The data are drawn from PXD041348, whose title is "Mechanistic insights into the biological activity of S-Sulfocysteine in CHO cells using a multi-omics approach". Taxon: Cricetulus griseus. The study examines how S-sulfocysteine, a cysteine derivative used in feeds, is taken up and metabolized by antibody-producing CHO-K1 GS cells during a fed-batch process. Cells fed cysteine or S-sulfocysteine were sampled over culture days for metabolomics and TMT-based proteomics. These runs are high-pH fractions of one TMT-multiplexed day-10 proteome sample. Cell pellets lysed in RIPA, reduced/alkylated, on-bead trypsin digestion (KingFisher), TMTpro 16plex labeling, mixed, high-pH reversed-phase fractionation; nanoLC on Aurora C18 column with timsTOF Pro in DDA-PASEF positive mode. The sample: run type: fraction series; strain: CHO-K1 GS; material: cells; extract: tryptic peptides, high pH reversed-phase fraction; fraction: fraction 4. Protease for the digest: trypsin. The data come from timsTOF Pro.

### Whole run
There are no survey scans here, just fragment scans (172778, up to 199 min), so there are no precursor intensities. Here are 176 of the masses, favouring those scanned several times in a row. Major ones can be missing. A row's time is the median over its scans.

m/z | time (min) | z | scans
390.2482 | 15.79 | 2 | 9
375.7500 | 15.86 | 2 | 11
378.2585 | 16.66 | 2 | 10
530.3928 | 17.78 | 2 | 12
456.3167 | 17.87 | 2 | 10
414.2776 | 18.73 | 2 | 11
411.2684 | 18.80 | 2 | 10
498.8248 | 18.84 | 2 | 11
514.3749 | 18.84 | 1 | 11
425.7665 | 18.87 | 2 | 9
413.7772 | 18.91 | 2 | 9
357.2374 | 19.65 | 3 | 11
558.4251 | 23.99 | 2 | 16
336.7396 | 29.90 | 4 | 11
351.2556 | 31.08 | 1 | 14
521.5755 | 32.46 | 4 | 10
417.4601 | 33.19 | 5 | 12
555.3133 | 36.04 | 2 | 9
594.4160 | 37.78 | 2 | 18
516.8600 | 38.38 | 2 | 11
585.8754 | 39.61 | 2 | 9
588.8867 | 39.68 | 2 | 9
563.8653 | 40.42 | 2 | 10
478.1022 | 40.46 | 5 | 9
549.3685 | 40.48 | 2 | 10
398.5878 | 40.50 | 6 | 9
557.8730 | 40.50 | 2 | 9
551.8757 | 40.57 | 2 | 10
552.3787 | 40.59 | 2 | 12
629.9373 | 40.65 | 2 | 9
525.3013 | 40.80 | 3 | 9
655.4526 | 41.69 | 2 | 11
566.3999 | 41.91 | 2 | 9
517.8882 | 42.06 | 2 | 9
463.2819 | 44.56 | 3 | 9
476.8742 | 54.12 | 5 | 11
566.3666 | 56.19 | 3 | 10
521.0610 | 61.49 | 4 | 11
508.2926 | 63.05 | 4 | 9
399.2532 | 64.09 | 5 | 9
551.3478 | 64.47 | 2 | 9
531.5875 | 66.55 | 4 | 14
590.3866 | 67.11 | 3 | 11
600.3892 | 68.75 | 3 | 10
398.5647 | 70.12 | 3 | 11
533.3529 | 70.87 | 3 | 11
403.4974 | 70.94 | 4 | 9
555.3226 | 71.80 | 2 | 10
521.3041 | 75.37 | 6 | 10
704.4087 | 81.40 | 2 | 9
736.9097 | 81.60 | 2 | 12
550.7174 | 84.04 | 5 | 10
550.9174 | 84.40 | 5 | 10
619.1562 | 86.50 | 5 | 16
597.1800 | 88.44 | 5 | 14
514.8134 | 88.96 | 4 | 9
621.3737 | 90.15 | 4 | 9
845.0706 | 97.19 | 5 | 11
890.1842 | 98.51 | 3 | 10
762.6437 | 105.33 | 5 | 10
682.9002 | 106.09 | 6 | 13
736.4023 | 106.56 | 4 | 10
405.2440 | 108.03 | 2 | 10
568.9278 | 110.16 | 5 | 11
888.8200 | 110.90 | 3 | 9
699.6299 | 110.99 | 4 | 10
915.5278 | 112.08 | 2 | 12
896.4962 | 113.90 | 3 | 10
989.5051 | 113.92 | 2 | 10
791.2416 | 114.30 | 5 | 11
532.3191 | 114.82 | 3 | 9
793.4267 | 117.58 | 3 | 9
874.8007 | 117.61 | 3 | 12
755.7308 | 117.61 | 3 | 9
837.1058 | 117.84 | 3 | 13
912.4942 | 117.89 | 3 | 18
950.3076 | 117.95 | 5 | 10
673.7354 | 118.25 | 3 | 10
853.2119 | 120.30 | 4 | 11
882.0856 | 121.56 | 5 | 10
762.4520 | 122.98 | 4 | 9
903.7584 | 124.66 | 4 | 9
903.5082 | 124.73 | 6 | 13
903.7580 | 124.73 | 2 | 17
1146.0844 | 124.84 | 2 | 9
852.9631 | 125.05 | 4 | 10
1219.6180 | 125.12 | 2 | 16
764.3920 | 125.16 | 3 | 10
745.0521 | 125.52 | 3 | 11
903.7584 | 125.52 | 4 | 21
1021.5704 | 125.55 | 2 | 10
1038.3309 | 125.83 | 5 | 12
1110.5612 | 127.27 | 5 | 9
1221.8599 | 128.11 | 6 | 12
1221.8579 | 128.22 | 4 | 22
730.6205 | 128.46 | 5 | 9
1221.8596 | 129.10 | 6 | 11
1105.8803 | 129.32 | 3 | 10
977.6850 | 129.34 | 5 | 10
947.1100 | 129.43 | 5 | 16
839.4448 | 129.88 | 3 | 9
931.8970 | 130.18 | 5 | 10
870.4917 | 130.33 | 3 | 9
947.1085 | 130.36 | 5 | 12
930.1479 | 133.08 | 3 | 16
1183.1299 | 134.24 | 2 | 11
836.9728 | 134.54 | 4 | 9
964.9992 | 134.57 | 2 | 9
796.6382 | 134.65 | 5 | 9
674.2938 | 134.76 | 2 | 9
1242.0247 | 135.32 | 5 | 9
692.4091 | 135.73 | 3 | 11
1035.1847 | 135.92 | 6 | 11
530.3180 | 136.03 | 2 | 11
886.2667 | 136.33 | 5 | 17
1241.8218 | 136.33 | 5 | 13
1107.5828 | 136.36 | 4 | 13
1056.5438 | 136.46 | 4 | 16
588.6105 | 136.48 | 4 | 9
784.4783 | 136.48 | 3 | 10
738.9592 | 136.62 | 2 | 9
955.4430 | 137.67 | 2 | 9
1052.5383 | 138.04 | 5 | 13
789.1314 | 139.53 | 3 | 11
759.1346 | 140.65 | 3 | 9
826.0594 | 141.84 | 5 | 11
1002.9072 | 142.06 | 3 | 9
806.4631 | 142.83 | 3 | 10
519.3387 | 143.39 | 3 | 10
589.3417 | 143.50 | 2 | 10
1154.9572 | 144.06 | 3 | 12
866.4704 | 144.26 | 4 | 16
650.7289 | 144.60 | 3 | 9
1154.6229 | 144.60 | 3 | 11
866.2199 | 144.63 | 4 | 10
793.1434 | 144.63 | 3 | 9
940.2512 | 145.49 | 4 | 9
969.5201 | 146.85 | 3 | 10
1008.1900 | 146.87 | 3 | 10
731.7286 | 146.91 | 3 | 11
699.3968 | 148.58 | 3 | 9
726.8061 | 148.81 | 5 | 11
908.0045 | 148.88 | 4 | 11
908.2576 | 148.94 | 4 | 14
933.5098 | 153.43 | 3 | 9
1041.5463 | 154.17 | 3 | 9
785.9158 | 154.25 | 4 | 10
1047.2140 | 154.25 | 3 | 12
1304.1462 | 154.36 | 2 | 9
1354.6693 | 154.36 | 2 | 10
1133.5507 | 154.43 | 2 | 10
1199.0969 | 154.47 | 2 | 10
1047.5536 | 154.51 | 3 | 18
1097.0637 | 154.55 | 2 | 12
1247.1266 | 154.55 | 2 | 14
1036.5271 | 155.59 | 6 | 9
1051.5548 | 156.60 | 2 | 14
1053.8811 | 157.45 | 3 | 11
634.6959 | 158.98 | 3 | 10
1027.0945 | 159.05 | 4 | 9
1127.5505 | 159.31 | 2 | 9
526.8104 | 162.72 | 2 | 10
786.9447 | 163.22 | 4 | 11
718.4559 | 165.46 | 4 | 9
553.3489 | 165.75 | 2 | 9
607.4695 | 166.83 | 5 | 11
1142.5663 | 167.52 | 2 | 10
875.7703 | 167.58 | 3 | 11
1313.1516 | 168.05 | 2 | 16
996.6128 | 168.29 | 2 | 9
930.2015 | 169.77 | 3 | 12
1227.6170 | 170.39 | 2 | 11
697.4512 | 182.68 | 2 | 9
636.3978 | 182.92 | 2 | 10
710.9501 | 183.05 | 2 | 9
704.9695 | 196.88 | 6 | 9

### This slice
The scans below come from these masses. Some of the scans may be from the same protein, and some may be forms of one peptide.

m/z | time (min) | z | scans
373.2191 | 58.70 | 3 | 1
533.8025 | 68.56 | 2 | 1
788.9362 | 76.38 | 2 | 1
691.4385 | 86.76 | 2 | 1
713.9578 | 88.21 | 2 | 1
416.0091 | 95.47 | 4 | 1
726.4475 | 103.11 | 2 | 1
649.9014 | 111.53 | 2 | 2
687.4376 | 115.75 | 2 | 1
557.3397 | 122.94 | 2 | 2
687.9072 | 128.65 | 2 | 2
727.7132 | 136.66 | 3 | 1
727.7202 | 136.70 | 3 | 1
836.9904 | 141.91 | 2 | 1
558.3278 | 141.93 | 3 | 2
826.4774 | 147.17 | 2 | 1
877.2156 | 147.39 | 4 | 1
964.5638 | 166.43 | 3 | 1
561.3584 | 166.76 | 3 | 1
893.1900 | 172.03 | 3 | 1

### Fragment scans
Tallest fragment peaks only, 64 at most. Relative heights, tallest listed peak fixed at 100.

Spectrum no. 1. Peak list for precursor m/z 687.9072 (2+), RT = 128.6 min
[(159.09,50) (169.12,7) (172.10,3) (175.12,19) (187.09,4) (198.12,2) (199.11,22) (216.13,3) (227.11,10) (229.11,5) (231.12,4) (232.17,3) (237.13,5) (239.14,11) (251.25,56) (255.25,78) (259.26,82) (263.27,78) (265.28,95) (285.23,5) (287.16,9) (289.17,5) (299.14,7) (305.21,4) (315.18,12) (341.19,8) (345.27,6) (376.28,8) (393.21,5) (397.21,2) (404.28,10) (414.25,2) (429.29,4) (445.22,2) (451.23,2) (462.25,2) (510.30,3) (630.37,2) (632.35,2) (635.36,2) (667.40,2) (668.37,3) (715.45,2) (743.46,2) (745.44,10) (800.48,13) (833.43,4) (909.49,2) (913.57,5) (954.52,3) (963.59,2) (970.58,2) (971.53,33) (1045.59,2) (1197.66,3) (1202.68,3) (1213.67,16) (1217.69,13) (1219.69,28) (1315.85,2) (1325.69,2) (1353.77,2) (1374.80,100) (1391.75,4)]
Top candidate: (+304.21)-VPELGLWTR
Assignment confidence: favoured, 75%
Other candidates: none found
Ions assigned:
[(159.09,50)(immonium W) (169.12,7)(?) (172.10,3)(?) (175.12,19)(y1) (187.09,4)(?) (198.12,2)(?) (199.11,22)(?) (216.13,3)(?) (227.11,10)(?) (229.11,5)(?) (231.12,4)(?) (232.17,3)(?) (237.13,5)(?) (239.14,11)(?) (251.25,56)(?) (255.25,78)(?) (259.26,82)(?) (263.27,78)(?) (265.28,95)(?) (285.23,5)(?) (287.16,9)(?) (289.17,5)(?) (299.14,7)(?) (305.21,4)(tag ion) (315.18,12)(?) (341.19,8)(?) (345.27,6)(?) (376.28,8)(a1) (393.21,5)(?) (397.21,2)(?) (404.28,10)(b1) (414.25,2)(?) (429.29,4)(?) (445.22,2)(y3-NH3) (451.23,2)(?) (462.25,2)(y3) (510.30,3)(?) (630.37,2)(b3) (632.35,2)(y5) (635.36,2)(?) (667.40,2)(?) (668.37,3)(?) (715.45,2)(?) (743.46,2)(b4) (745.44,10)(y6) (800.48,13)(b5) (833.43,4)(?) (909.49,2)(?) (913.57,5)(b6) (954.52,3)(y8-NH3) (963.59,2)(?) (970.58,2)(?) (971.53,33)(y8) (1045.59,2)(?) (1197.66,3)(?) (1202.68,3)(?) (1213.67,16)(?) (1217.69,13)(?) (1219.69,28)(?) (1315.85,2)(?) (1325.69,2)(?) (1353.77,2)(?) (1374.80,100)(p) (1391.75,4)(?)]

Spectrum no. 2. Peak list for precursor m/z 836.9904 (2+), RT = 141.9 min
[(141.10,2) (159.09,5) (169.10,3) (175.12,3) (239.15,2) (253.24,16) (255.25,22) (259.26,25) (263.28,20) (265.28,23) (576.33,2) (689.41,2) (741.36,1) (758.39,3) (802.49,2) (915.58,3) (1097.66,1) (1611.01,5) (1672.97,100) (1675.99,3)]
Top candidate: (+304.21)-AAELLLPAASAWR
Assignment confidence: probable, 90%
Other candidates: none found
Ions assigned:
[(141.10,2)(?) (159.09,5)(immonium W) (169.10,3)(?) (175.12,3)(y1) (239.15,2)(?) (253.24,16)(?) (255.25,22)(?) (259.26,25)(?) (263.28,20)(?) (265.28,23)(?) (576.33,2)(b3) (689.41,2)(b4) (741.36,1)(y7-NH3) (758.39,3)(y7) (802.49,2)(b5) (915.58,3)(b6) (1097.66,1)(y10) (1611.01,5)(?) (1672.97,100)(p) (1675.99,3)(?)]

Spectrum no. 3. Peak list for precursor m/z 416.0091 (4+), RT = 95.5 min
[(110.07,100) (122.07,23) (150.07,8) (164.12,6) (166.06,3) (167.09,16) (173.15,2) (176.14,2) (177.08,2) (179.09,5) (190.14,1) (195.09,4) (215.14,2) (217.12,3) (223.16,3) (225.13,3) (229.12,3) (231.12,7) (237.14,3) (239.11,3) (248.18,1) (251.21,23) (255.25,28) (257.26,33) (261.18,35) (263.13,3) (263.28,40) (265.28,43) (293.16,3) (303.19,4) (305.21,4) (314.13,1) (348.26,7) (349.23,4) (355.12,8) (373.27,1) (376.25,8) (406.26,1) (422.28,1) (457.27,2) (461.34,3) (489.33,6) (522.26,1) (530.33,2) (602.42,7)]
Top candidate: (+304.21)-ALLHGHVVELLR
Assignment confidence: probable, 90%
Other candidates: none found
Ions assigned:
[(110.07,100)(immonium H) (122.07,23)(?) (150.07,8)(?) (164.12,6)(?) (166.06,3)(?) (167.09,16)(?) (173.15,2)(?) (176.14,2)(?) (177.08,2)(?) (179.09,5)(?) (190.14,1)(?) (195.09,4)(?) (215.14,2)(?) (217.12,3)(?) (223.16,3)(?) (225.13,3)(?) (229.12,3)(?) (231.12,7)(?) (237.14,3)(?) (239.11,3)(?) (248.18,1)(?) (251.21,23)(?) (255.25,28)(?) (257.26,33)(?) (261.18,35)(?) (263.13,3)(?) (263.28,40)(?) (265.28,43)(?) (293.16,3)(?) (303.19,4)(?) (305.21,4)(tag ion) (314.13,1)(?) (348.26,7)(a1) (349.23,4)(?) (355.12,8)(?) (373.27,1)(?) (376.25,8)(b1) (406.26,1)(?) (422.28,1)(?) (457.27,2)(?) (461.34,3)(a2) (489.33,6)(b2) (522.26,1)(?) (530.33,2)(y4) (602.42,7)(b3)]

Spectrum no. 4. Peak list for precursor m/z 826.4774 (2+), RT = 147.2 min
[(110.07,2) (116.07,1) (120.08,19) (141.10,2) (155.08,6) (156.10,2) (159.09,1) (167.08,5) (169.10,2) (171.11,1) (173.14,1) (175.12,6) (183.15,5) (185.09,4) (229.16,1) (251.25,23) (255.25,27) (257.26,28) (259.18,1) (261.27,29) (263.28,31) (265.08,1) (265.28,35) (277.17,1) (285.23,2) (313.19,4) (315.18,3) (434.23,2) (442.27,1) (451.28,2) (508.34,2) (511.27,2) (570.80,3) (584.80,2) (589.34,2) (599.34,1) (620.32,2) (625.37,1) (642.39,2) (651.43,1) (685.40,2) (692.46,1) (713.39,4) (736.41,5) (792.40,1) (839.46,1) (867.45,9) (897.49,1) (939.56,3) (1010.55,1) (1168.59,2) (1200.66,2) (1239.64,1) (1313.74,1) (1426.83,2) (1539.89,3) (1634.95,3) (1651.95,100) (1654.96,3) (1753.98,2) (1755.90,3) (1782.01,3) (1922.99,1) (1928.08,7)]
Top candidate: (+304.21)-FFNPSIPSLGLR
Assignment confidence: probable, 90%
Other candidates: none found
Ions assigned:
[(110.07,2)(?) (116.07,1)(?) (120.08,19)(immonium F) (141.10,2)(?) (155.08,6)(?) (156.10,2)(?) (159.09,1)(?) (167.08,5)(?) (169.10,2)(?) (171.11,1)(?) (173.14,1)(?) (175.12,6)(y1) (183.15,5)(?) (185.09,4)(?) (229.16,1)(?) (251.25,23)(?) (255.25,27)(?) (257.26,28)(?) (259.18,1)(?) (261.27,29)(?) (263.28,31)(?) (265.08,1)(?) (265.28,35)(?) (277.17,1)(?) (285.23,2)(?) (313.19,4)(y6-NH3^2) (315.18,3)(?) (434.23,2)(?) (442.27,1)(?) (451.28,2)(?) (508.34,2)(?) (511.27,2)(?) (570.80,3)(?) (584.80,2)(?) (589.34,2)(?) (599.34,1)(b2) (620.32,2)(?) (625.37,1)(y6-NH3) (642.39,2)(y6) (651.43,1)(?) (685.40,2)(a3) (692.46,1)(?) (713.39,4)(b3) (736.41,5)(?) (792.40,1)(?) (839.46,1)(?) (867.45,9)(?) (897.49,1)(b5) (939.56,3)(y9) (1010.55,1)(b6) (1168.59,2)(?) (1200.66,2)(y11) (1239.64,1)(?) (1313.74,1)(?) (1426.83,2)(?) (1539.89,3)(?) (1634.95,3)(?) (1651.95,100)(p) (1654.96,3)(?) (1753.98,2)(?) (1755.90,3)(?) (1782.01,3)(?) (1922.99,1)(?) (1928.08,7)(?)]
Likely co-fragmented peptide: (+304.21)-ALSQERPQVLLNQFPC(+57.02)ENLLTVK(+304.21) (4+), giving y3 651.43, b9 1313.74, b10 1426.83, b13 1782.01

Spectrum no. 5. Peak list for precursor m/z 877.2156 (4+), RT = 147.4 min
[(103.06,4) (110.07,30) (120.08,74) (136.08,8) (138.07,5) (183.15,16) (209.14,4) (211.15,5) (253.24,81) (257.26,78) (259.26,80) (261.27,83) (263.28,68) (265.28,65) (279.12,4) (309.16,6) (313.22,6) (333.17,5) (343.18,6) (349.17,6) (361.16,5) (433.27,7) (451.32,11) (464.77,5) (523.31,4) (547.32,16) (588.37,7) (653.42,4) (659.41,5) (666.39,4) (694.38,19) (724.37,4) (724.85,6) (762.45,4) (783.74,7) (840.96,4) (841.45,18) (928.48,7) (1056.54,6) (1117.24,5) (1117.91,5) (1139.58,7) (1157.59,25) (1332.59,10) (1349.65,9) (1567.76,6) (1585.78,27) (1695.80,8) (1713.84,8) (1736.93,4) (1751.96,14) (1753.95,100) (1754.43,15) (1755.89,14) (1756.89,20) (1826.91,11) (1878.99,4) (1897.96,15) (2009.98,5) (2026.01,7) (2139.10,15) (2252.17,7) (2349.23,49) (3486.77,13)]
Top candidate: (+304.21)-QNFFSQTPILQALQHVQASC(+57.02)DEAHK(+304.21)
Assignment confidence: probable, 90%
Other candidates: none found
Ions assigned:
[(103.06,4)(?) (110.07,30)(immonium H) (120.08,74)(immonium F) (136.08,8)(?) (138.07,5)(?) (183.15,16)(?) (209.14,4)(?) (211.15,5)(?) (253.24,81)(?) (257.26,78)(?) (259.26,80)(?) (261.27,83)(?) (263.28,68)(?) (265.28,65)(?) (279.12,4)(?) (309.16,6)(?) (313.22,6)(?) (333.17,5)(?) (343.18,6)(?) (349.17,6)(?) (361.16,5)(?) (433.27,7)(b1) (451.32,11)(y1) (464.77,5)(?) (523.31,4)(?) (547.32,16)(b2) (588.37,7)(y2) (653.42,4)(?) (659.41,5)(y3) (666.39,4)(a3) (694.38,19)(b3) (724.37,4)(?) (724.85,6)(y10^2) (762.45,4)(?) (783.74,7)(y18^3) (840.96,4)(?) (841.45,18)(b4) (928.48,7)(b5) (1056.54,6)(b6) (1117.24,5)(?) (1117.91,5)(?) (1139.58,7)(b7-H2O) (1157.59,25)(b7) (1332.59,10)(y9-NH3) (1349.65,9)(y9) (1567.76,6)(y11-H2O) (1585.78,27)(y11) (1695.80,8)(y12-H2O) (1713.84,8)(y12) (1736.93,4)(?) (1751.96,14)(?) (1753.95,100)(?) (1754.43,15)(?) (1755.89,14)(?) (1756.89,20)(?) (1826.91,11)(y13) (1878.99,4)(?) (1897.96,15)(y14) (2009.98,5)(?) (2026.01,7)(y15) (2139.10,15)(y16) (2252.17,7)(y17) (2349.23,49)(y18) (3486.77,13)(?)]

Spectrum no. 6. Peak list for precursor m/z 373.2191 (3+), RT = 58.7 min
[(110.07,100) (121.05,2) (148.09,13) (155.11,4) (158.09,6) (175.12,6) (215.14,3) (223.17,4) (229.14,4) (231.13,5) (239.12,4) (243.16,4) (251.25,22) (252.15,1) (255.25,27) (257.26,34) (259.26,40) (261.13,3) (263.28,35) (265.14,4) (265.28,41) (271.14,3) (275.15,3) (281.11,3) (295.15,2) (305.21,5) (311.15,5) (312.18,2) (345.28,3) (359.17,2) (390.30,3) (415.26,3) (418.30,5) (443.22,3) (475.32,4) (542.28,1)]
Top candidate: (+304.21)-LGTVMHR
Assignment confidence: secure, 99%
Other candidates: none found
Ions assigned:
[(110.07,100)(immonium H) (121.05,2)(?) (148.09,13)(?) (155.11,4)(?) (158.09,6)(y1-NH3) (175.12,6)(y1) (215.14,3)(?) (223.17,4)(?) (229.14,4)(?) (231.13,5)(?) (239.12,4)(?) (243.16,4)(?) (251.25,22)(?) (252.15,1)(?) (255.25,27)(?) (257.26,34)(?) (259.26,40)(?) (261.13,3)(?) (263.28,35)(?) (265.14,4)(?) (265.28,41)(?) (271.14,3)(?) (275.15,3)(?) (281.11,3)(?) (295.15,2)(y2-NH3) (305.21,5)(tag ion) (311.15,5)(?) (312.18,2)(y2) (345.28,3)(?) (359.17,2)(?) (390.30,3)(a1) (415.26,3)(?) (418.30,5)(b1) (443.22,3)(y3) (475.32,4)(b2) (542.28,1)(y4)]

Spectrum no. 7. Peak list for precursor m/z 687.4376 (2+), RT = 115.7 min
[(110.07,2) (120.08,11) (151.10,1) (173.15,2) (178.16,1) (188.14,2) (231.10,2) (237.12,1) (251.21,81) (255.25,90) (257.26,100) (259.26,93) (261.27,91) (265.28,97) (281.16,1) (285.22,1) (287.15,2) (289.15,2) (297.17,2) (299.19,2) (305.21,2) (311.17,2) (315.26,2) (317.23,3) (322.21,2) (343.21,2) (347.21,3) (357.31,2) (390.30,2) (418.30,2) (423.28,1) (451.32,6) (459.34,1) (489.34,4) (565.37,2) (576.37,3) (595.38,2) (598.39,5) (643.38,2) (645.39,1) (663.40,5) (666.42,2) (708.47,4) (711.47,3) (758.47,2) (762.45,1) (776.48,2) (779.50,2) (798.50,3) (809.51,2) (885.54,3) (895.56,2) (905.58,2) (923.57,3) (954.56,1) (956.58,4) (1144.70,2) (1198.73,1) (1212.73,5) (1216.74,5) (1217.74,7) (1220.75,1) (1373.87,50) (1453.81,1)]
Top candidate: (+304.21)-IASSLFK(+304.21)
Assignment confidence: probable, 90%
Other candidates: none found
Ions assigned:
[(110.07,2)(?) (120.08,11)(immonium F) (151.10,1)(?) (173.15,2)(?) (178.16,1)(?) (188.14,2)(?) (231.10,2)(?) (237.12,1)(?) (251.21,81)(?) (255.25,90)(?) (257.26,100)(?) (259.26,93)(?) (261.27,91)(?) (265.28,97)(?) (281.16,1)(?) (285.22,1)(?) (287.15,2)(?) (289.15,2)(?) (297.17,2)(?) (299.19,2)(?) (305.21,2)(tag ion) (311.17,2)(?) (315.26,2)(?) (317.23,3)(?) (322.21,2)(?) (343.21,2)(?) (347.21,3)(?) (357.31,2)(?) (390.30,2)(a1) (418.30,2)(b1) (423.28,1)(?) (451.32,6)(y1) (459.34,1)(?) (489.34,4)(b2) (565.37,2)(?) (576.37,3)(b3) (595.38,2)(?) (598.39,5)(y2) (643.38,2)(?) (645.39,1)(b4-H2O) (663.40,5)(b4) (666.42,2)(?) (708.47,4)(?) (711.47,3)(y3) (758.47,2)(b5-H2O) (762.45,1)(?) (776.48,2)(b5) (779.50,2)(?) (798.50,3)(y4) (809.51,2)(?) (885.54,3)(y5) (895.56,2)(?) (905.58,2)(?) (923.57,3)(?) (954.56,1)(?) (956.58,4)(y6) (1144.70,2)(?) (1198.73,1)(?) (1212.73,5)(?) (1216.74,5)(?) (1217.74,7)(?) (1220.75,1)(?) (1373.87,50)(p) (1453.81,1)(?)]

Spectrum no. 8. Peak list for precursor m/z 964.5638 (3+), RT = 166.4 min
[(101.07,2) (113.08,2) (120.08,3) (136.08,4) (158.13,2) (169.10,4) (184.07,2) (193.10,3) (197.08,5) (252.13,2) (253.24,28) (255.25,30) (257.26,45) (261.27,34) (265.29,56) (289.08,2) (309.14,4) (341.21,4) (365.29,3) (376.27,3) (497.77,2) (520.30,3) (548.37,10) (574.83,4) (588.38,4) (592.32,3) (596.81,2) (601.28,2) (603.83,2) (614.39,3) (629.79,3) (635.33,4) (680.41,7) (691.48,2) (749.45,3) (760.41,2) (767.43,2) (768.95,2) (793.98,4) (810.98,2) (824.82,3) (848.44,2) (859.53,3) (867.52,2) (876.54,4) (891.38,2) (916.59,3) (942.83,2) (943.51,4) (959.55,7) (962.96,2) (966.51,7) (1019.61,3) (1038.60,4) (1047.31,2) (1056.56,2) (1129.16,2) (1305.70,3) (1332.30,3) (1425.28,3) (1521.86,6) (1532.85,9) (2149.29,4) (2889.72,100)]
Top candidate: (+304.21)-APYIASGNNLNIPIFSTLIHK(+304.21)
Assignment confidence: uncertain, 60%
Other candidates: none found
Ions assigned:
[(101.07,2)(?) (113.08,2)(?) (120.08,3)(immonium F) (136.08,4)(immonium Y) (158.13,2)(?) (169.10,4)(?) (184.07,2)(?) (193.10,3)(?) (197.08,5)(?) (252.13,2)(?) (253.24,28)(?) (255.25,30)(?) (257.26,45)(?) (261.27,34)(?) (265.29,56)(?) (289.08,2)(?) (309.14,4)(?) (341.21,4)(?) (365.29,3)(?) (376.27,3)(?) (497.77,2)(?) (520.30,3)(?) (548.37,10)(?) (574.83,4)(?) (588.38,4)(y2) (592.32,3)(?) (596.81,2)(?) (601.28,2)(?) (603.83,2)(?) (614.39,3)(?) (629.79,3)(?) (635.33,4)(?) (680.41,7)(y9^2) (691.48,2)(?) (749.45,3)(b4) (760.41,2)(?) (767.43,2)(?) (768.95,2)(?) (793.98,4)(y11^2) (810.98,2)(?) (824.82,3)(?) (848.44,2)(?) (859.53,3)(?) (867.52,2)(?) (876.54,4)(?) (891.38,2)(?) (916.59,3)(?) (942.83,2)(?) (943.51,4)(?) (959.55,7)(?) (962.96,2)(?) (966.51,7)(?) (1019.61,3)(?) (1038.60,4)(?) (1047.31,2)(?) (1056.56,2)(?) (1129.16,2)(?) (1305.70,3)(b10) (1332.30,3)(?) (1425.28,3)(?) (1521.86,6)(?) (1532.85,9)(b12) (2149.29,4)(?) (2889.72,100)(?)]

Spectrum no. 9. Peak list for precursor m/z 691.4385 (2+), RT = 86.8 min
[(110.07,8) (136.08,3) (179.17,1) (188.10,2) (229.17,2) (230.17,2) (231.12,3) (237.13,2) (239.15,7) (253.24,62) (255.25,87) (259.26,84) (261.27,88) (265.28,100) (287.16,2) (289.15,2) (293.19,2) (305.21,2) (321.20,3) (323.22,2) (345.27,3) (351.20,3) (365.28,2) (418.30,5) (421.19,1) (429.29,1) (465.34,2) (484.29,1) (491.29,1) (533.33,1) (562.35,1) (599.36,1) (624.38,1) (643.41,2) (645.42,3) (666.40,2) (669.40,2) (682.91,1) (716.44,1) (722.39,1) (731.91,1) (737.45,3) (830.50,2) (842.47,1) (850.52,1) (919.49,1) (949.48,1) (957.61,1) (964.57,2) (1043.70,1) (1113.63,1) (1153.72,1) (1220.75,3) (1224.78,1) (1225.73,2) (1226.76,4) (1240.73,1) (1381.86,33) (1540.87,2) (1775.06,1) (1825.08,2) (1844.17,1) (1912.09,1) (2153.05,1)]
Top candidate: (+304.21)-LNLANTK(+304.21)
Assignment confidence: probable, 90%
Other candidates: none found
Ions assigned:
[(110.07,8)(?) (136.08,3)(?) (179.17,1)(?) (188.10,2)(?) (229.17,2)(?) (230.17,2)(?) (231.12,3)(?) (237.13,2)(?) (239.15,7)(?) (253.24,62)(?) (255.25,87)(?) (259.26,84)(?) (261.27,88)(?) (265.28,100)(?) (287.16,2)(?) (289.15,2)(?) (293.19,2)(?) (305.21,2)(tag ion) (321.20,3)(?) (323.22,2)(?) (345.27,3)(?) (351.20,3)(?) (365.28,2)(?) (418.30,5)(b1) (421.19,1)(?) (429.29,1)(?) (465.34,2)(?) (484.29,1)(?) (491.29,1)(?) (533.33,1)(?) (562.35,1)(?) (599.36,1)(?) (624.38,1)(?) (643.41,2)(?) (645.42,3)(b3) (666.40,2)(?) (669.40,2)(?) (682.91,1)(?) (716.44,1)(?) (722.39,1)(?) (731.91,1)(?) (737.45,3)(y4) (830.50,2)(b5) (842.47,1)(?) (850.52,1)(y5) (919.49,1)(?) (949.48,1)(?) (957.61,1)(?) (964.57,2)(y6) (1043.70,1)(?) (1113.63,1)(?) (1153.72,1)(?) (1220.75,3)(?) (1224.78,1)(?) (1225.73,2)(?) (1226.76,4)(?) (1240.73,1)(?) (1381.86,33)(p) (1540.87,2)(?) (1775.06,1)(?) (1825.08,2)(?) (1844.17,1)(?) (1912.09,1)(?) (2153.05,1)(?)]

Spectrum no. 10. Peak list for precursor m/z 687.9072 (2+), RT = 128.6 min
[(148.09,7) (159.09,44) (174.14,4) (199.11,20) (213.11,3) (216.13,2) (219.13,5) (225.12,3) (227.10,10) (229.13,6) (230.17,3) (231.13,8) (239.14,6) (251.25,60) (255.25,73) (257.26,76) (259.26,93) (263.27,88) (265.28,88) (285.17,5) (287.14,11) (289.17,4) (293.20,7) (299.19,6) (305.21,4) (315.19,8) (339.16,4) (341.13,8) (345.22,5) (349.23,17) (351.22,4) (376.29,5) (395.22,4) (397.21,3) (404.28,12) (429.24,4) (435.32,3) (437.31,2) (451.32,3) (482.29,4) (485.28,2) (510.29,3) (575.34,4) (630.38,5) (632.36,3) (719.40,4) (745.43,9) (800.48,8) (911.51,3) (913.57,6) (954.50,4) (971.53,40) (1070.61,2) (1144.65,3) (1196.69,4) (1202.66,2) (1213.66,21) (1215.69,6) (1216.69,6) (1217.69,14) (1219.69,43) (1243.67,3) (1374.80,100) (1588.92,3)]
Top candidate: (+304.21)-VPELGLWTR
Assignment confidence: uncertain, 60%
Other candidates: none found
Ions assigned:
[(148.09,7)(?) (159.09,44)(immonium W) (174.14,4)(?) (199.11,20)(?) (213.11,3)(?) (216.13,2)(?) (219.13,5)(?) (225.12,3)(?) (227.10,10)(?) (229.13,6)(?) (230.17,3)(?) (231.13,8)(?) (239.14,6)(?) (251.25,60)(?) (255.25,73)(?) (257.26,76)(?) (259.26,93)(?) (263.27,88)(?) (265.28,88)(?) (285.17,5)(?) (287.14,11)(?) (289.17,4)(?) (293.20,7)(?) (299.19,6)(?) (305.21,4)(tag ion) (315.19,8)(?) (339.16,4)(?) (341.13,8)(?) (345.22,5)(?) (349.23,17)(?) (351.22,4)(?) (376.29,5)(a1) (395.22,4)(?) (397.21,3)(?) (404.28,12)(b1) (429.24,4)(?) (435.32,3)(?) (437.31,2)(?) (451.32,3)(?) (482.29,4)(?) (485.28,2)(?) (510.29,3)(?) (575.34,4)(y4) (630.38,5)(b3) (632.36,3)(?) (719.40,4)(?) (745.43,9)(y6) (800.48,8)(b5) (911.51,3)(?) (913.57,6)(b6) (954.50,4)(y8-NH3) (971.53,40)(y8) (1070.61,2)(?) (1144.65,3)(?) (1196.69,4)(?) (1202.66,2)(?) (1213.66,21)(?) (1215.69,6)(?) (1216.69,6)(?) (1217.69,14)(?) (1219.69,43)(?) (1243.67,3)(?) (1374.80,100)(p) (1588.92,3)(?)]

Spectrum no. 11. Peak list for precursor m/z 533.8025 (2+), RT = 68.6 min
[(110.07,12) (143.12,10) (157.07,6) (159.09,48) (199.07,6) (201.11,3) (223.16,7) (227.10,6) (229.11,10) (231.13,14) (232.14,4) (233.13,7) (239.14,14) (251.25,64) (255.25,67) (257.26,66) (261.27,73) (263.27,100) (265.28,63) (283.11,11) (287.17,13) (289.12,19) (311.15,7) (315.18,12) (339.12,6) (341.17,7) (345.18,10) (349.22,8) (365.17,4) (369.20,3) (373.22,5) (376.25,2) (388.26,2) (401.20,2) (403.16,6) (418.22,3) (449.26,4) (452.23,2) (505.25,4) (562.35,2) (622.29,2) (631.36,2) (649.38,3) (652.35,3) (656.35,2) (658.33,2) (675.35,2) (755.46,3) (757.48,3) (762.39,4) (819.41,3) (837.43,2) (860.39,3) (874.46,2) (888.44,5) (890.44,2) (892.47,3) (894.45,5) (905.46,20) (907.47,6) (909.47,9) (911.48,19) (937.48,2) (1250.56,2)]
Top candidate: (+304.21)-SGISWGR
Assignment confidence: probable, 90%
Other candidates: none found
Ions assigned:
[(110.07,12)(?) (143.12,10)(?) (157.07,6)(?) (159.09,48)(immonium W) (199.07,6)(?) (201.11,3)(?) (223.16,7)(?) (227.10,6)(?) (229.11,10)(?) (231.13,14)(?) (232.14,4)(y2) (233.13,7)(?) (239.14,14)(?) (251.25,64)(?) (255.25,67)(?) (257.26,66)(?) (261.27,73)(?) (263.27,100)(?) (265.28,63)(?) (283.11,11)(?) (287.17,13)(?) (289.12,19)(?) (311.15,7)(?) (315.18,12)(?) (339.12,6)(?) (341.17,7)(?) (345.18,10)(?) (349.22,8)(?) (365.17,4)(?) (369.20,3)(?) (373.22,5)(?) (376.25,2)(?) (388.26,2)(?) (401.20,2)(y3-NH3) (403.16,6)(?) (418.22,3)(y3) (449.26,4)(b2) (452.23,2)(?) (505.25,4)(y4) (562.35,2)(b3) (622.29,2)(?) (631.36,2)(b4-H2O) (649.38,3)(b4) (652.35,3)(?) (656.35,2)(?) (658.33,2)(y6-NH3) (675.35,2)(y6) (755.46,3)(?) (757.48,3)(?) (762.39,4)(?) (819.41,3)(?) (837.43,2)(?) (860.39,3)(?) (874.46,2)(b6-H2O) (888.44,5)(?) (890.44,2)(?) (892.47,3)(b6) (894.45,5)(?) (905.46,20)(?) (907.47,6)(?) (909.47,9)(?) (911.48,19)(?) (937.48,2)(?) (1250.56,2)(?)]

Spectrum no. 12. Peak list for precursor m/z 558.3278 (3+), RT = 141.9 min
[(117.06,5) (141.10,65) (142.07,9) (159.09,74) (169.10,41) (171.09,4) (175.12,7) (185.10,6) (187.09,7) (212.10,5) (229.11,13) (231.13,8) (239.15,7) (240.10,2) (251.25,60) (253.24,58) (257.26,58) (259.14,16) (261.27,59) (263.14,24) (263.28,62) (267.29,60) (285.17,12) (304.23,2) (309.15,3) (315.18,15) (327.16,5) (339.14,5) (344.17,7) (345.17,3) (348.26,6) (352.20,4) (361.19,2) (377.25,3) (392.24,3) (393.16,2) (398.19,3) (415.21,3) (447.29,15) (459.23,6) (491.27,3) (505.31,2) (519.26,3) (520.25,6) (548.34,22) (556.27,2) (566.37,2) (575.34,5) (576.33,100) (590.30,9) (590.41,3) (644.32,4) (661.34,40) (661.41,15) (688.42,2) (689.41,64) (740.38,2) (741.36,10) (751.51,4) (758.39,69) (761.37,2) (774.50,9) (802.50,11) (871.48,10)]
Same neutral mass as scan 2, in a different charge state and at about the same time. The peaks in common include that scan's b3, b4, b5, y1 and y7.
Top candidate: (+304.21)-AAELLLPAASAWR
Assignment confidence: secure, 99%
Other candidates: none found
Ions assigned:
[(117.06,5)(?) (141.10,65)(?) (142.07,9)(?) (159.09,74)(immonium W) (169.10,41)(?) (171.09,4)(?) (175.12,7)(y1) (185.10,6)(?) (187.09,7)(?) (212.10,5)(?) (229.11,13)(?) (231.13,8)(?) (239.15,7)(?) (240.10,2)(?) (251.25,60)(?) (253.24,58)(?) (257.26,58)(?) (259.14,16)(?) (261.27,59)(?) (263.14,24)(?) (263.28,62)(?) (267.29,60)(?) (285.17,12)(?) (304.23,2)(?) (309.15,3)(?) (315.18,15)(?) (327.16,5)(?) (339.14,5)(?) (344.17,7)(y2-NH3) (345.17,3)(?) (348.26,6)(?) (352.20,4)(?) (361.19,2)(y2) (377.25,3)(?) (392.24,3)(?) (393.16,2)(?) (398.19,3)(?) (415.21,3)(y3-NH3) (447.29,15)(b2) (459.23,6)(?) (491.27,3)(?) (505.31,2)(?) (519.26,3)(y4) (520.25,6)(?) (548.34,22)(a3) (556.27,2)(?) (566.37,2)(?) (575.34,5)(?) (576.33,100)(b3) (590.30,9)(y5) (590.41,3)(?) (644.32,4)(y6-NH3) (661.34,40)(y6) (661.41,15)(a4) (688.42,2)(?) (689.41,64)(b4) (740.38,2)(y7-H2O) (741.36,10)(y7-NH3) (751.51,4)(?) (758.39,69)(y7) (761.37,2)(?) (774.50,9)(a5) (802.50,11)(b5) (871.48,10)(y8)]

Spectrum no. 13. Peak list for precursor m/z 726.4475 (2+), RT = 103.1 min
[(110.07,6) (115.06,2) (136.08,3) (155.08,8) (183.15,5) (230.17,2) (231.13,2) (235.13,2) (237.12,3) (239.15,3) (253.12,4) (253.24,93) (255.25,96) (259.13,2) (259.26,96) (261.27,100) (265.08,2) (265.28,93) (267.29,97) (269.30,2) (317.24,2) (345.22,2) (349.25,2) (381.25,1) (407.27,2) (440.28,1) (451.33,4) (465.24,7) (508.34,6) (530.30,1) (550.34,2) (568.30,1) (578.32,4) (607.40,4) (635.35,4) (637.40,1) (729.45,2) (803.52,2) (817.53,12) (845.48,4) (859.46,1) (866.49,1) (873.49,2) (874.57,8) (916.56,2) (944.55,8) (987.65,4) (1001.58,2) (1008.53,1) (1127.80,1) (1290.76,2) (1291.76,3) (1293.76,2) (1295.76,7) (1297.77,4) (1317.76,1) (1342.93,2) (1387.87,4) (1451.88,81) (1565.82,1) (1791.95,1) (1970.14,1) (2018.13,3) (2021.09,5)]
Top candidate: (+304.21)-C(+57.02)LGPLVGK(+304.21)
Assignment confidence: probable, 90%
Other candidates: none found
Ions assigned:
[(110.07,6)(?) (115.06,2)(?) (136.08,3)(?) (155.08,8)(?) (183.15,5)(?) (230.17,2)(?) (231.13,2)(?) (235.13,2)(?) (237.12,3)(?) (239.15,3)(?) (253.12,4)(?) (253.24,93)(?) (255.25,96)(?) (259.13,2)(?) (259.26,96)(?) (261.27,100)(?) (265.08,2)(?) (265.28,93)(?) (267.29,97)(?) (269.30,2)(?) (317.24,2)(?) (345.22,2)(?) (349.25,2)(?) (381.25,1)(?) (407.27,2)(?) (440.28,1)(?) (451.33,4)(y1) (465.24,7)(b1) (508.34,6)(y2) (530.30,1)(?) (550.34,2)(a2) (568.30,1)(?) (578.32,4)(b2) (607.40,4)(y3) (635.35,4)(b3) (637.40,1)(?) (729.45,2)(?) (803.52,2)(?) (817.53,12)(y5) (845.48,4)(b5) (859.46,1)(?) (866.49,1)(?) (873.49,2)(?) (874.57,8)(y6) (916.56,2)(a6) (944.55,8)(b6) (987.65,4)(y7) (1001.58,2)(b7) (1008.53,1)(?) (1127.80,1)(?) (1290.76,2)(?) (1291.76,3)(?) (1293.76,2)(?) (1295.76,7)(?) (1297.77,4)(?) (1317.76,1)(?) (1342.93,2)(?) (1387.87,4)(?) (1451.88,81)(p) (1565.82,1)(?) (1791.95,1)(?) (1970.14,1)(?) (2018.13,3)(?) (2021.09,5)(?)]

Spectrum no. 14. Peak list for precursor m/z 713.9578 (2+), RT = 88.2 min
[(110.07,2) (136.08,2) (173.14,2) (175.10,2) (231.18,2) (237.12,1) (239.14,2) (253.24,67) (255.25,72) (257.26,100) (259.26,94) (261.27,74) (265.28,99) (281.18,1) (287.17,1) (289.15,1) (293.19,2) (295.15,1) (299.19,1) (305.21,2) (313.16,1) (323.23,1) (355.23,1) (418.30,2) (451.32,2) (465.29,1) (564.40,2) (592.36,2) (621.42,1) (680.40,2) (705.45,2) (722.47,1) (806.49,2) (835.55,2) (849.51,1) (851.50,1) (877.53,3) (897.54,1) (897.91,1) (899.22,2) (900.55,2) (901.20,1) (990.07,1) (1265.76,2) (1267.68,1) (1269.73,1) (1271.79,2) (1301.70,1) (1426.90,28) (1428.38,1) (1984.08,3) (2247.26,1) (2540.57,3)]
Top candidate: (+304.21)-STVITAVK(+304.21)
Assignment confidence: probable, 90%
Other candidates: none found
Ions assigned:
[(110.07,2)(?) (136.08,2)(?) (173.14,2)(?) (175.10,2)(?) (231.18,2)(?) (237.12,1)(?) (239.14,2)(?) (253.24,67)(?) (255.25,72)(?) (257.26,100)(?) (259.26,94)(?) (261.27,74)(?) (265.28,99)(?) (281.18,1)(?) (287.17,1)(?) (289.15,1)(?) (293.19,2)(?) (295.15,1)(?) (299.19,1)(?) (305.21,2)(tag ion) (313.16,1)(?) (323.23,1)(?) (355.23,1)(?) (418.30,2)(?) (451.32,2)(y1) (465.29,1)(?) (564.40,2)(?) (592.36,2)(b3) (621.42,1)(y3) (680.40,2)(?) (705.45,2)(b4) (722.47,1)(y4) (806.49,2)(b5) (835.55,2)(y5) (849.51,1)(?) (851.50,1)(?) (877.53,3)(b6) (897.54,1)(?) (897.91,1)(?) (899.22,2)(?) (900.55,2)(?) (901.20,1)(?) (990.07,1)(?) (1265.76,2)(?) (1267.68,1)(?) (1269.73,1)(?) (1271.79,2)(?) (1301.70,1)(?) (1426.90,28)(?) (1428.38,1)(?) (1984.08,3)(?) (2247.26,1)(?) (2540.57,3)(?)]

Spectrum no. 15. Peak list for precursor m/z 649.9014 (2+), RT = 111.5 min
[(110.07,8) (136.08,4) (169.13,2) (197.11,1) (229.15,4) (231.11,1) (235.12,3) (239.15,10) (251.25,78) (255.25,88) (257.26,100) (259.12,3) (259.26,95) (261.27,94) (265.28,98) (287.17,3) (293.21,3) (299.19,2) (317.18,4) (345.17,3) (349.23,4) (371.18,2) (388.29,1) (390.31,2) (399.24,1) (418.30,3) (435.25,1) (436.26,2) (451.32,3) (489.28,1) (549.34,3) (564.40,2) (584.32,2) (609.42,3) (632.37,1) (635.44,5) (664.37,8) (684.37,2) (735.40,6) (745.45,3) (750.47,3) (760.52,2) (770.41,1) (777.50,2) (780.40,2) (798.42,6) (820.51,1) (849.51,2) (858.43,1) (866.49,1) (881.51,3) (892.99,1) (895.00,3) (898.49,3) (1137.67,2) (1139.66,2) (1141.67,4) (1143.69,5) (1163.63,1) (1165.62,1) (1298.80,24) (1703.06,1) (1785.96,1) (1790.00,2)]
Top candidate: unidentified

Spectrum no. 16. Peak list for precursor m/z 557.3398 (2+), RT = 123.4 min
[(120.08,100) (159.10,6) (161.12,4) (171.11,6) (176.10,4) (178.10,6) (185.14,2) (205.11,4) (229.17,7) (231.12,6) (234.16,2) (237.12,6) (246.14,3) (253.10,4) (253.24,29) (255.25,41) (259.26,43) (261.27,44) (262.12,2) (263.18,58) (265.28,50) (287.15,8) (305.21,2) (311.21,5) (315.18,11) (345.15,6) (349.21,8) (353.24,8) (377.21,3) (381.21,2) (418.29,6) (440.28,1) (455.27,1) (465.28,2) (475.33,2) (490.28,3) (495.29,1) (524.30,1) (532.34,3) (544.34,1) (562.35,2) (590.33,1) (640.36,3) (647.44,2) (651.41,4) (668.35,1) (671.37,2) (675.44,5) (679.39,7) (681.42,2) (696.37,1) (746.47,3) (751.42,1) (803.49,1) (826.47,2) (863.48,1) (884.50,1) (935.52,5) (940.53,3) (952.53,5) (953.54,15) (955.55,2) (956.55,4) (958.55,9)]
Top candidate: (+304.21)-LGGFFIR
Assignment confidence: probable, 90%
Other candidates: none found
Ions assigned:
[(120.08,100)(immonium F) (159.10,6)(?) (161.12,4)(?) (171.11,6)(?) (176.10,4)(?) (178.10,6)(?) (185.14,2)(?) (205.11,4)(?) (229.17,7)(?) (231.12,6)(?) (234.16,2)(?) (237.12,6)(?) (246.14,3)(?) (253.10,4)(?) (253.24,29)(?) (255.25,41)(?) (259.26,43)(?) (261.27,44)(?) (262.12,2)(?) (263.18,58)(?) (265.28,50)(?) (287.15,8)(?) (305.21,2)(?) (311.21,5)(?) (315.18,11)(?) (345.15,6)(?) (349.21,8)(?) (353.24,8)(?) (377.21,3)(?) (381.21,2)(?) (418.29,6)(b1) (440.28,1)(?) (455.27,1)(?) (465.28,2)(?) (475.33,2)(b2) (490.28,3)(?) (495.29,1)(?) (524.30,1)(?) (532.34,3)(b3) (544.34,1)(?) (562.35,2)(?) (590.33,1)(?) (640.36,3)(?) (647.44,2)(?) (651.41,4)(a4) (668.35,1)(?) (671.37,2)(?) (675.44,5)(?) (679.39,7)(b4) (681.42,2)(?) (696.37,1)(y6) (746.47,3)(?) (751.42,1)(?) (803.49,1)(?) (826.47,2)(b5) (863.48,1)(?) (884.50,1)(?) (935.52,5)(?) (940.53,3)(?) (952.53,5)(?) (953.54,15)(?) (955.55,2)(?) (956.55,4)(?) (958.55,9)(?)]

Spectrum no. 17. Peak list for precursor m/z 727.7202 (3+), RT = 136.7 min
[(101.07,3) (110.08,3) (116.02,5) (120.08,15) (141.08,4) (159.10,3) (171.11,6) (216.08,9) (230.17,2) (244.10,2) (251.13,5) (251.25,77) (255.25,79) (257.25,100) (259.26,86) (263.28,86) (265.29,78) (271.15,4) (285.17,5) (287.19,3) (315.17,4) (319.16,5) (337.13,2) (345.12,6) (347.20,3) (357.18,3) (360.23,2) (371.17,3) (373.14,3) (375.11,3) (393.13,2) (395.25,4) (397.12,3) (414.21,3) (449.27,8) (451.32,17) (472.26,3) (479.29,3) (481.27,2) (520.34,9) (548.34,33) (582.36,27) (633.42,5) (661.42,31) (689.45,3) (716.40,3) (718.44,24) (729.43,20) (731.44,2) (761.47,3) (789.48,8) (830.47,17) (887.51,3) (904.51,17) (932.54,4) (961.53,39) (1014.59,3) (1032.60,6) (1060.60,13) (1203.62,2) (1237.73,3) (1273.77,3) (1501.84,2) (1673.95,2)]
Top candidate: (+304.21)-SGVLGADGVC(+57.02)MTFMK(+304.21)
Assignment confidence: secure, 98%
Other candidates: none found
Ions assigned:
[(101.07,3)(?) (110.08,3)(?) (116.02,5)(?) (120.08,15)(immonium F) (141.08,4)(?) (159.10,3)(?) (171.11,6)(?) (216.08,9)(?) (230.17,2)(?) (244.10,2)(?) (251.13,5)(?) (251.25,77)(?) (255.25,79)(?) (257.25,100)(?) (259.26,86)(?) (263.28,86)(?) (265.29,78)(?) (271.15,4)(?) (285.17,5)(?) (287.19,3)(?) (315.17,4)(?) (319.16,5)(?) (337.13,2)(?) (345.12,6)(?) (347.20,3)(?) (357.18,3)(int LGAD) (360.23,2)(?) (371.17,3)(?) (373.14,3)(?) (375.11,3)(int C(+57.02)MT-H2O) (393.13,2)(int C(+57.02)MT) (395.25,4)(?) (397.12,3)(?) (414.21,3)(?) (449.27,8)(b2) (451.32,17)(y1) (472.26,3)(y5-H2O^2) (479.29,3)(?) (481.27,2)(?) (520.34,9)(a3) (548.34,33)(b3) (582.36,27)(y2) (633.42,5)(a4) (661.42,31)(b4) (689.45,3)(?) (716.40,3)(?) (718.44,24)(b5) (729.43,20)(y3) (731.44,2)(?) (761.47,3)(?) (789.48,8)(b6) (830.47,17)(y4) (887.51,3)(?) (904.51,17)(b7) (932.54,4)(?) (961.53,39)(b8) (1014.59,3)(?) (1032.60,6)(a9) (1060.60,13)(b9) (1203.62,2)(?) (1237.73,3)(?) (1273.77,3)(?) (1501.84,2)(?) (1673.95,2)(?)]

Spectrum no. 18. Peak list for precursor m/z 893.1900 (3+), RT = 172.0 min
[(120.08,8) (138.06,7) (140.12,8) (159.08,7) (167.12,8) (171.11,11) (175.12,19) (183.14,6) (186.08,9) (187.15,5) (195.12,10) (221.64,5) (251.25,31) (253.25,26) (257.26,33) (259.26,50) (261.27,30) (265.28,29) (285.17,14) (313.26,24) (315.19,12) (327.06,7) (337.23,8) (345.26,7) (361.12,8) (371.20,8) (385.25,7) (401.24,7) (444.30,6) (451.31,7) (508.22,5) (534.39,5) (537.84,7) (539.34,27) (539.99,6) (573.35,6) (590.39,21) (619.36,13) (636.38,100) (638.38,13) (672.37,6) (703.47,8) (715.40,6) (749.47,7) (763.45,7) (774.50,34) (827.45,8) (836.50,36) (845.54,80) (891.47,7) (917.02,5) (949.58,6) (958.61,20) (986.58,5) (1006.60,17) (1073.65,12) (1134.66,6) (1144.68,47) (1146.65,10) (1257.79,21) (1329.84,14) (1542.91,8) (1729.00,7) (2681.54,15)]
Top candidate: (+304.21)-LATLAALDALAQSQGLSLPPPAVR
Assignment confidence: secure, 99%
Other candidates: none found
Ions assigned:
[(120.08,8)(?) (138.06,7)(?) (140.12,8)(?) (159.08,7)(?) (167.12,8)(?) (171.11,11)(int GL) (175.12,19)(y1) (183.14,6)(?) (186.08,9)(?) (187.15,5)(?) (195.12,10)(?) (221.64,5)(y4^2) (251.25,31)(?) (253.25,26)(?) (257.26,33)(?) (259.26,50)(?) (261.27,30)(?) (265.28,29)(?) (285.17,14)(?) (313.26,24)(?) (315.19,12)(?) (327.06,7)(?) (337.23,8)(?) (345.26,7)(?) (361.12,8)(?) (371.20,8)(?) (385.25,7)(?) (401.24,7)(?) (444.30,6)(?) (451.31,7)(?) (508.22,5)(?) (534.39,5)(?) (537.84,7)(?) (539.34,27)(y5) (539.99,6)(?) (573.35,6)(?) (590.39,21)(b3) (619.36,13)(y6-NH3) (636.38,100)(y6) (638.38,13)(?) (672.37,6)(?) (703.47,8)(b4) (715.40,6)(?) (749.47,7)(y7) (763.45,7)(?) (774.50,34)(b5) (827.45,8)(?) (836.50,36)(y8) (845.54,80)(b6) (891.47,7)(?) (917.02,5)(y18^2) (949.58,6)(y9) (958.61,20)(b7) (986.58,5)(?) (1006.60,17)(y10) (1073.65,12)(b8) (1134.66,6)(y11) (1144.68,47)(b9) (1146.65,10)(?) (1257.79,21)(b10) (1329.84,14)(?) (1542.91,8)(?) (1729.00,7)(b15) (2681.54,15)(?)]

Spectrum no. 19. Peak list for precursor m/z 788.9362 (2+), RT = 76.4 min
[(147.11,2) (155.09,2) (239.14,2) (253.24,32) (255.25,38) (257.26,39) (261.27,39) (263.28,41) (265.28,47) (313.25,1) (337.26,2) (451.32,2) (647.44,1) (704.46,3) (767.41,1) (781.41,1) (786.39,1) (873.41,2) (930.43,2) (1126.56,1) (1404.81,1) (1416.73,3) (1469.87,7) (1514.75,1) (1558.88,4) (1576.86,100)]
Top candidate: (+304.21)-SFSC(+57.02)SGPVK(+304.21)
Assignment confidence: probable, 90%
Other candidates: none found
Ions assigned:
[(147.11,2)(?) (155.09,2)(?) (239.14,2)(?) (253.24,32)(?) (255.25,38)(?) (257.26,39)(?) (261.27,39)(?) (263.28,41)(?) (265.28,47)(?) (313.25,1)(?) (337.26,2)(?) (451.32,2)(y1) (647.44,1)(y3) (704.46,3)(y4) (767.41,1)(?) (781.41,1)(?) (786.39,1)(b4) (873.41,2)(b5) (930.43,2)(b6) (1126.56,1)(b8) (1404.81,1)(?) (1416.73,3)(?) (1469.87,7)(?) (1514.75,1)(?) (1558.88,4)(?) (1576.86,100)(p)]

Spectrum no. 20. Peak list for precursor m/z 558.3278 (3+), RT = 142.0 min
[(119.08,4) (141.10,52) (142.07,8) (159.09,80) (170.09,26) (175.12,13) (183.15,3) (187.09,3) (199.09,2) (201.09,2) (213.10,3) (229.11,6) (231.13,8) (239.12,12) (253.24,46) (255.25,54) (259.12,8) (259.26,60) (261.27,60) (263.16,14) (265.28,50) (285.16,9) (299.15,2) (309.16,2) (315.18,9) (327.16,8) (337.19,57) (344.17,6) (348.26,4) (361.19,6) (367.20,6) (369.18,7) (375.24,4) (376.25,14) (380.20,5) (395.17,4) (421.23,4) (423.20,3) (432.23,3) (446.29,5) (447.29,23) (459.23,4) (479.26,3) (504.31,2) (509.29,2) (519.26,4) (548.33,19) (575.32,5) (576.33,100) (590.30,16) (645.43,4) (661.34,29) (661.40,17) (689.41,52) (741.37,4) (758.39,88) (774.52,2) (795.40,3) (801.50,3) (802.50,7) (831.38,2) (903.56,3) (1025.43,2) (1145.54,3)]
The same precursor as scan 12 and at about the same time. The peaks in common include scan 12's b4, b5, y1, y2, y4, y5, y6 and y7.
Top candidate: (+304.21)-AAELLLPAASAWR
Assignment confidence: secure, 99%
Other candidates: none found
Ions assigned:
[(119.08,4)(?) (141.10,52)(?) (142.07,8)(?) (159.09,80)(immonium W) (170.09,26)(?) (175.12,13)(y1) (183.15,3)(?) (187.09,3)(?) (199.09,2)(?) (201.09,2)(int AE) (213.10,3)(?) (229.11,6)(?) (231.13,8)(?) (239.12,12)(?) (253.24,46)(?) (255.25,54)(?) (259.12,8)(?) (259.26,60)(?) (261.27,60)(?) (263.16,14)(?) (265.28,50)(?) (285.16,9)(?) (299.15,2)(?) (309.16,2)(?) (315.18,9)(?) (327.16,8)(?) (337.19,57)(?) (344.17,6)(y2-NH3) (348.26,4)(a1) (361.19,6)(y2) (367.20,6)(?) (369.18,7)(?) (375.24,4)(?) (376.25,14)(b1) (380.20,5)(?) (395.17,4)(?) (421.23,4)(?) (423.20,3)(?) (432.23,3)(y3) (446.29,5)(?) (447.29,23)(b2) (459.23,4)(?) (479.26,3)(?) (504.31,2)(?) (509.29,2)(?) (519.26,4)(y4) (548.33,19)(a3) (575.32,5)(?) (576.33,100)(b3) (590.30,16)(y5) (645.43,4)(?) (661.34,29)(y6) (661.40,17)(?) (689.41,52)(b4) (741.37,4)(y7-NH3) (758.39,88)(y7) (774.52,2)(?) (795.40,3)(?) (801.50,3)(?) (802.50,7)(b5) (831.38,2)(?) (903.56,3)(?) (1025.43,2)(?) (1145.54,3)(?)]

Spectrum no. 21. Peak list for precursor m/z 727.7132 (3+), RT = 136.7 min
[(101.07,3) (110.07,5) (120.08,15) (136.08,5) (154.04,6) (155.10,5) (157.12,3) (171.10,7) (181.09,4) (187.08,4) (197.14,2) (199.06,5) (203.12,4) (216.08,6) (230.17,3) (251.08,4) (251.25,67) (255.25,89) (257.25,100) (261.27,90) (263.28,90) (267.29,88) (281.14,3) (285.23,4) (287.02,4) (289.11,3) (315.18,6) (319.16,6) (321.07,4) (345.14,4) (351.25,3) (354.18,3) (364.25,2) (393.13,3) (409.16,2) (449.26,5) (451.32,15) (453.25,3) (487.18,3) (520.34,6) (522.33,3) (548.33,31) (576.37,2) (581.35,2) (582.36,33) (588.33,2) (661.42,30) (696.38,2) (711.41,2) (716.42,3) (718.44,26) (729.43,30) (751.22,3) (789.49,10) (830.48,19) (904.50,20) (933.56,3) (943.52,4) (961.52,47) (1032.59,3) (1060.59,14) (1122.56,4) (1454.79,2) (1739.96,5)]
Same precursor as scan 17 and at about the same time. Recurring here: scan 17's b6, b7, b8, b9, y1, y2, y3 and y4.
Top candidate: (+304.21)-SGVLGADGVC(+57.02)MTFMK(+304.21)
Assignment confidence: secure, 99%
Other candidates: none found
Ions assigned:
[(101.07,3)(?) (110.07,5)(?) (120.08,15)(immonium F) (136.08,5)(?) (154.04,6)(?) (155.10,5)(?) (157.12,3)(?) (171.10,7)(?) (181.09,4)(?) (187.08,4)(?) (197.14,2)(?) (199.06,5)(?) (203.12,4)(?) (216.08,6)(?) (230.17,3)(?) (251.08,4)(?) (251.25,67)(?) (255.25,89)(?) (257.25,100)(?) (261.27,90)(?) (263.28,90)(?) (267.29,88)(?) (281.14,3)(?) (285.23,4)(?) (287.02,4)(?) (289.11,3)(?) (315.18,6)(?) (319.16,6)(?) (321.07,4)(?) (345.14,4)(?) (351.25,3)(?) (354.18,3)(?) (364.25,2)(a1) (393.13,3)(int C(+57.02)MT) (409.16,2)(?) (449.26,5)(b2) (451.32,15)(y1) (453.25,3)(?) (487.18,3)(?) (520.34,6)(a3) (522.33,3)(?) (548.33,31)(b3) (576.37,2)(?) (581.35,2)(?) (582.36,33)(y2) (588.33,2)(?) (661.42,30)(b4) (696.38,2)(?) (711.41,2)(?) (716.42,3)(?) (718.44,26)(b5) (729.43,30)(y3) (751.22,3)(?) (789.49,10)(b6) (830.48,19)(y4) (904.50,20)(b7) (933.56,3)(?) (943.52,4)(b8-H2O) (961.52,47)(b8) (1032.59,3)(a9) (1060.59,14)(b9) (1122.56,4)(?) (1454.79,2)(?) (1739.96,5)(?)]

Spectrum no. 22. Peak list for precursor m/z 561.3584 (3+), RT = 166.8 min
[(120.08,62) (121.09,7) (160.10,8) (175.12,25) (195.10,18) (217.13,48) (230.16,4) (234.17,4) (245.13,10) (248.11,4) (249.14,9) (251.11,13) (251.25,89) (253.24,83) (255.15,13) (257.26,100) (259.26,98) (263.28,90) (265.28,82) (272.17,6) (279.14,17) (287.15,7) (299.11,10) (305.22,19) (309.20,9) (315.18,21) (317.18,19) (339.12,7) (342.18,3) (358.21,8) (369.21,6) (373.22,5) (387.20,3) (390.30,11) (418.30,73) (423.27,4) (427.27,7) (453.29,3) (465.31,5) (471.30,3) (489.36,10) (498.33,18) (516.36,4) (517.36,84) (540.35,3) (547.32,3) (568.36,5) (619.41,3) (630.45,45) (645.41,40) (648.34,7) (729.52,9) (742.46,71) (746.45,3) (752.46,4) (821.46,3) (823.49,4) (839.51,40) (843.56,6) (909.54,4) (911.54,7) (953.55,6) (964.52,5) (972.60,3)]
Top candidate: (+304.21)-LVLVNPPFLLPR
Assignment confidence: secure, 99%
Other candidates: none found
Ions assigned:
[(120.08,62)(immonium F) (121.09,7)(immonium F isotope) (160.10,8)(?) (175.12,25)(y1) (195.10,18)(?) (217.13,48)(?) (230.16,4)(?) (234.17,4)(?) (245.13,10)(?) (248.11,4)(?) (249.14,9)(?) (251.11,13)(?) (251.25,89)(?) (253.24,83)(?) (255.15,13)(y2-NH3) (257.26,100)(?) (259.26,98)(?) (263.28,90)(?) (265.28,82)(?) (272.17,6)(y2) (279.14,17)(?) (287.15,7)(?) (299.11,10)(?) (305.22,19)(?) (309.20,9)(?) (315.18,21)(?) (317.18,19)(?) (339.12,7)(?) (342.18,3)(int PPF) (358.21,8)(int PFL) (369.21,6)(?) (373.22,5)(?) (387.20,3)(?) (390.30,11)(a1) (418.30,73)(b1) (423.27,4)(?) (427.27,7)(?) (453.29,3)(?) (465.31,5)(?) (471.30,3)(?) (489.36,10)(?) (498.33,18)(y4) (516.36,4)(?) (517.36,84)(b2) (540.35,3)(?) (547.32,3)(?) (568.36,5)(?) (619.41,3)(?) (630.45,45)(b3) (645.41,40)(y5) (648.34,7)(?) (729.52,9)(b4) (742.46,71)(y6) (746.45,3)(?) (752.46,4)(?) (821.46,3)(?) (823.49,4)(?) (839.51,40)(y7) (843.56,6)(b5) (909.54,4)(?) (911.54,7)(?) (953.55,6)(y8) (964.52,5)(?) (972.60,3)(?)]

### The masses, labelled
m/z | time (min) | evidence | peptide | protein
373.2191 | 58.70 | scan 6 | (+304.21)-LGTVMHR | Fibulin-7 (G3H002)
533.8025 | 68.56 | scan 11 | (+304.21)-SGISWGR | Bak1
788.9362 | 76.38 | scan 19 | (+304.21)-SFSC(+57.02)SGPVK(+304.21) | Fibulin-7 (G3H002)
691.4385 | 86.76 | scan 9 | (+304.21)-LNLANTK(+304.21) | Integrator complex subunit 3 (A0A061IPT4)
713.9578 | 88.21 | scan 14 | (+304.21)-STVITAVK(+304.21) | Cand2
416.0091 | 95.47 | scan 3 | (+304.21)-ALLHGHVVELLR | Gpam
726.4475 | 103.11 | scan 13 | (+304.21)-C(+57.02)LGPLVGK(+304.21) | Cand2
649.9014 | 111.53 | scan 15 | not assigned | -
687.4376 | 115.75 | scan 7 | (+304.21)-IASSLFK(+304.21) | Bak1
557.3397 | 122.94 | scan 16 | (+304.21)-LGGFFIR | Gpam
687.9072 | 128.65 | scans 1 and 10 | (+304.21)-VPELGLWTR (uncertain) | Fibulin-7 (G3H002), if the peptide is right
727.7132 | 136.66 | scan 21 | (+304.21)-SGVLGADGVC(+57.02)MTFMK(+304.21) | Integrator complex subunit 3 (A0A061IPT4)
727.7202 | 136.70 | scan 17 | (+304.21)-SGVLGADGVC(+57.02)MTFMK(+304.21) | Integrator complex subunit 3 (A0A061IPT4)
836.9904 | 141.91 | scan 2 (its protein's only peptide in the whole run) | (+304.21)-AAELLLPAASAWR | Qng1 (rests on one peptide)
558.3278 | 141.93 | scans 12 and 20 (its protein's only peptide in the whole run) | (+304.21)-AAELLLPAASAWR | Qng1 (rests on one peptide)
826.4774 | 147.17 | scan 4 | (+304.21)-FFNPSIPSLGLR | Gpam
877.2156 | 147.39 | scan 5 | (+304.21)-QNFFSQTPILQALQHVQASC(+57.02)DEAHK(+304.21) | Integrator complex subunit 3 (A0A061IPT4)
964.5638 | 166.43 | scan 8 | (+304.21)-APYIASGNNLNIPIFSTLIHK(+304.21) (uncertain) | Gpam, if the peptide is right
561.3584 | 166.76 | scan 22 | (+304.21)-LVLVNPPFLLPR | Cand2
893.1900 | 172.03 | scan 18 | (+304.21)-LATLAALDALAQSQGLSLPPPAVR | Cand2

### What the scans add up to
- Scans 3, 4 and 16: 3 peptides of Glycerol-3-phosphate acyltransferase 1, mitochondrial (Gpam, A0A8C2MXE3). These scans cover residues 78-89, 271-277 and 294-305 of its 827 residues. Scan 8 may belong here too.
- Scans 5, 9, 17 and 21: 3 peptides of Integrator complex subunit 3 (H671_1g1484, A0A061IPT4). These scans cover residues 154-168 and 941-972 of its 1051 residues.
- Scans 6 and 19: 2 peptides of Fibulin-7 (I79_003452, G3H002). These scans cover residues 78-86 and 317-323 of its 766 residues. Scans 1 and 10 may belong here too.
- Scans 7 and 11: 2 peptides of Bcl-2 homologous antagonist/killer (Bak1, A1E3K4). These scans cover residues 112-125 of its 209 residues.
- Scans 13, 14, 18 and 22: 4 peptides of Cullin-associated NEDD8-dissociated protein 2 isoform X2 (Cand2, A0A9J7K0A8). These scans cover residues 71-78, 670-693, 963-974 and 988-995 of its 1236 residues.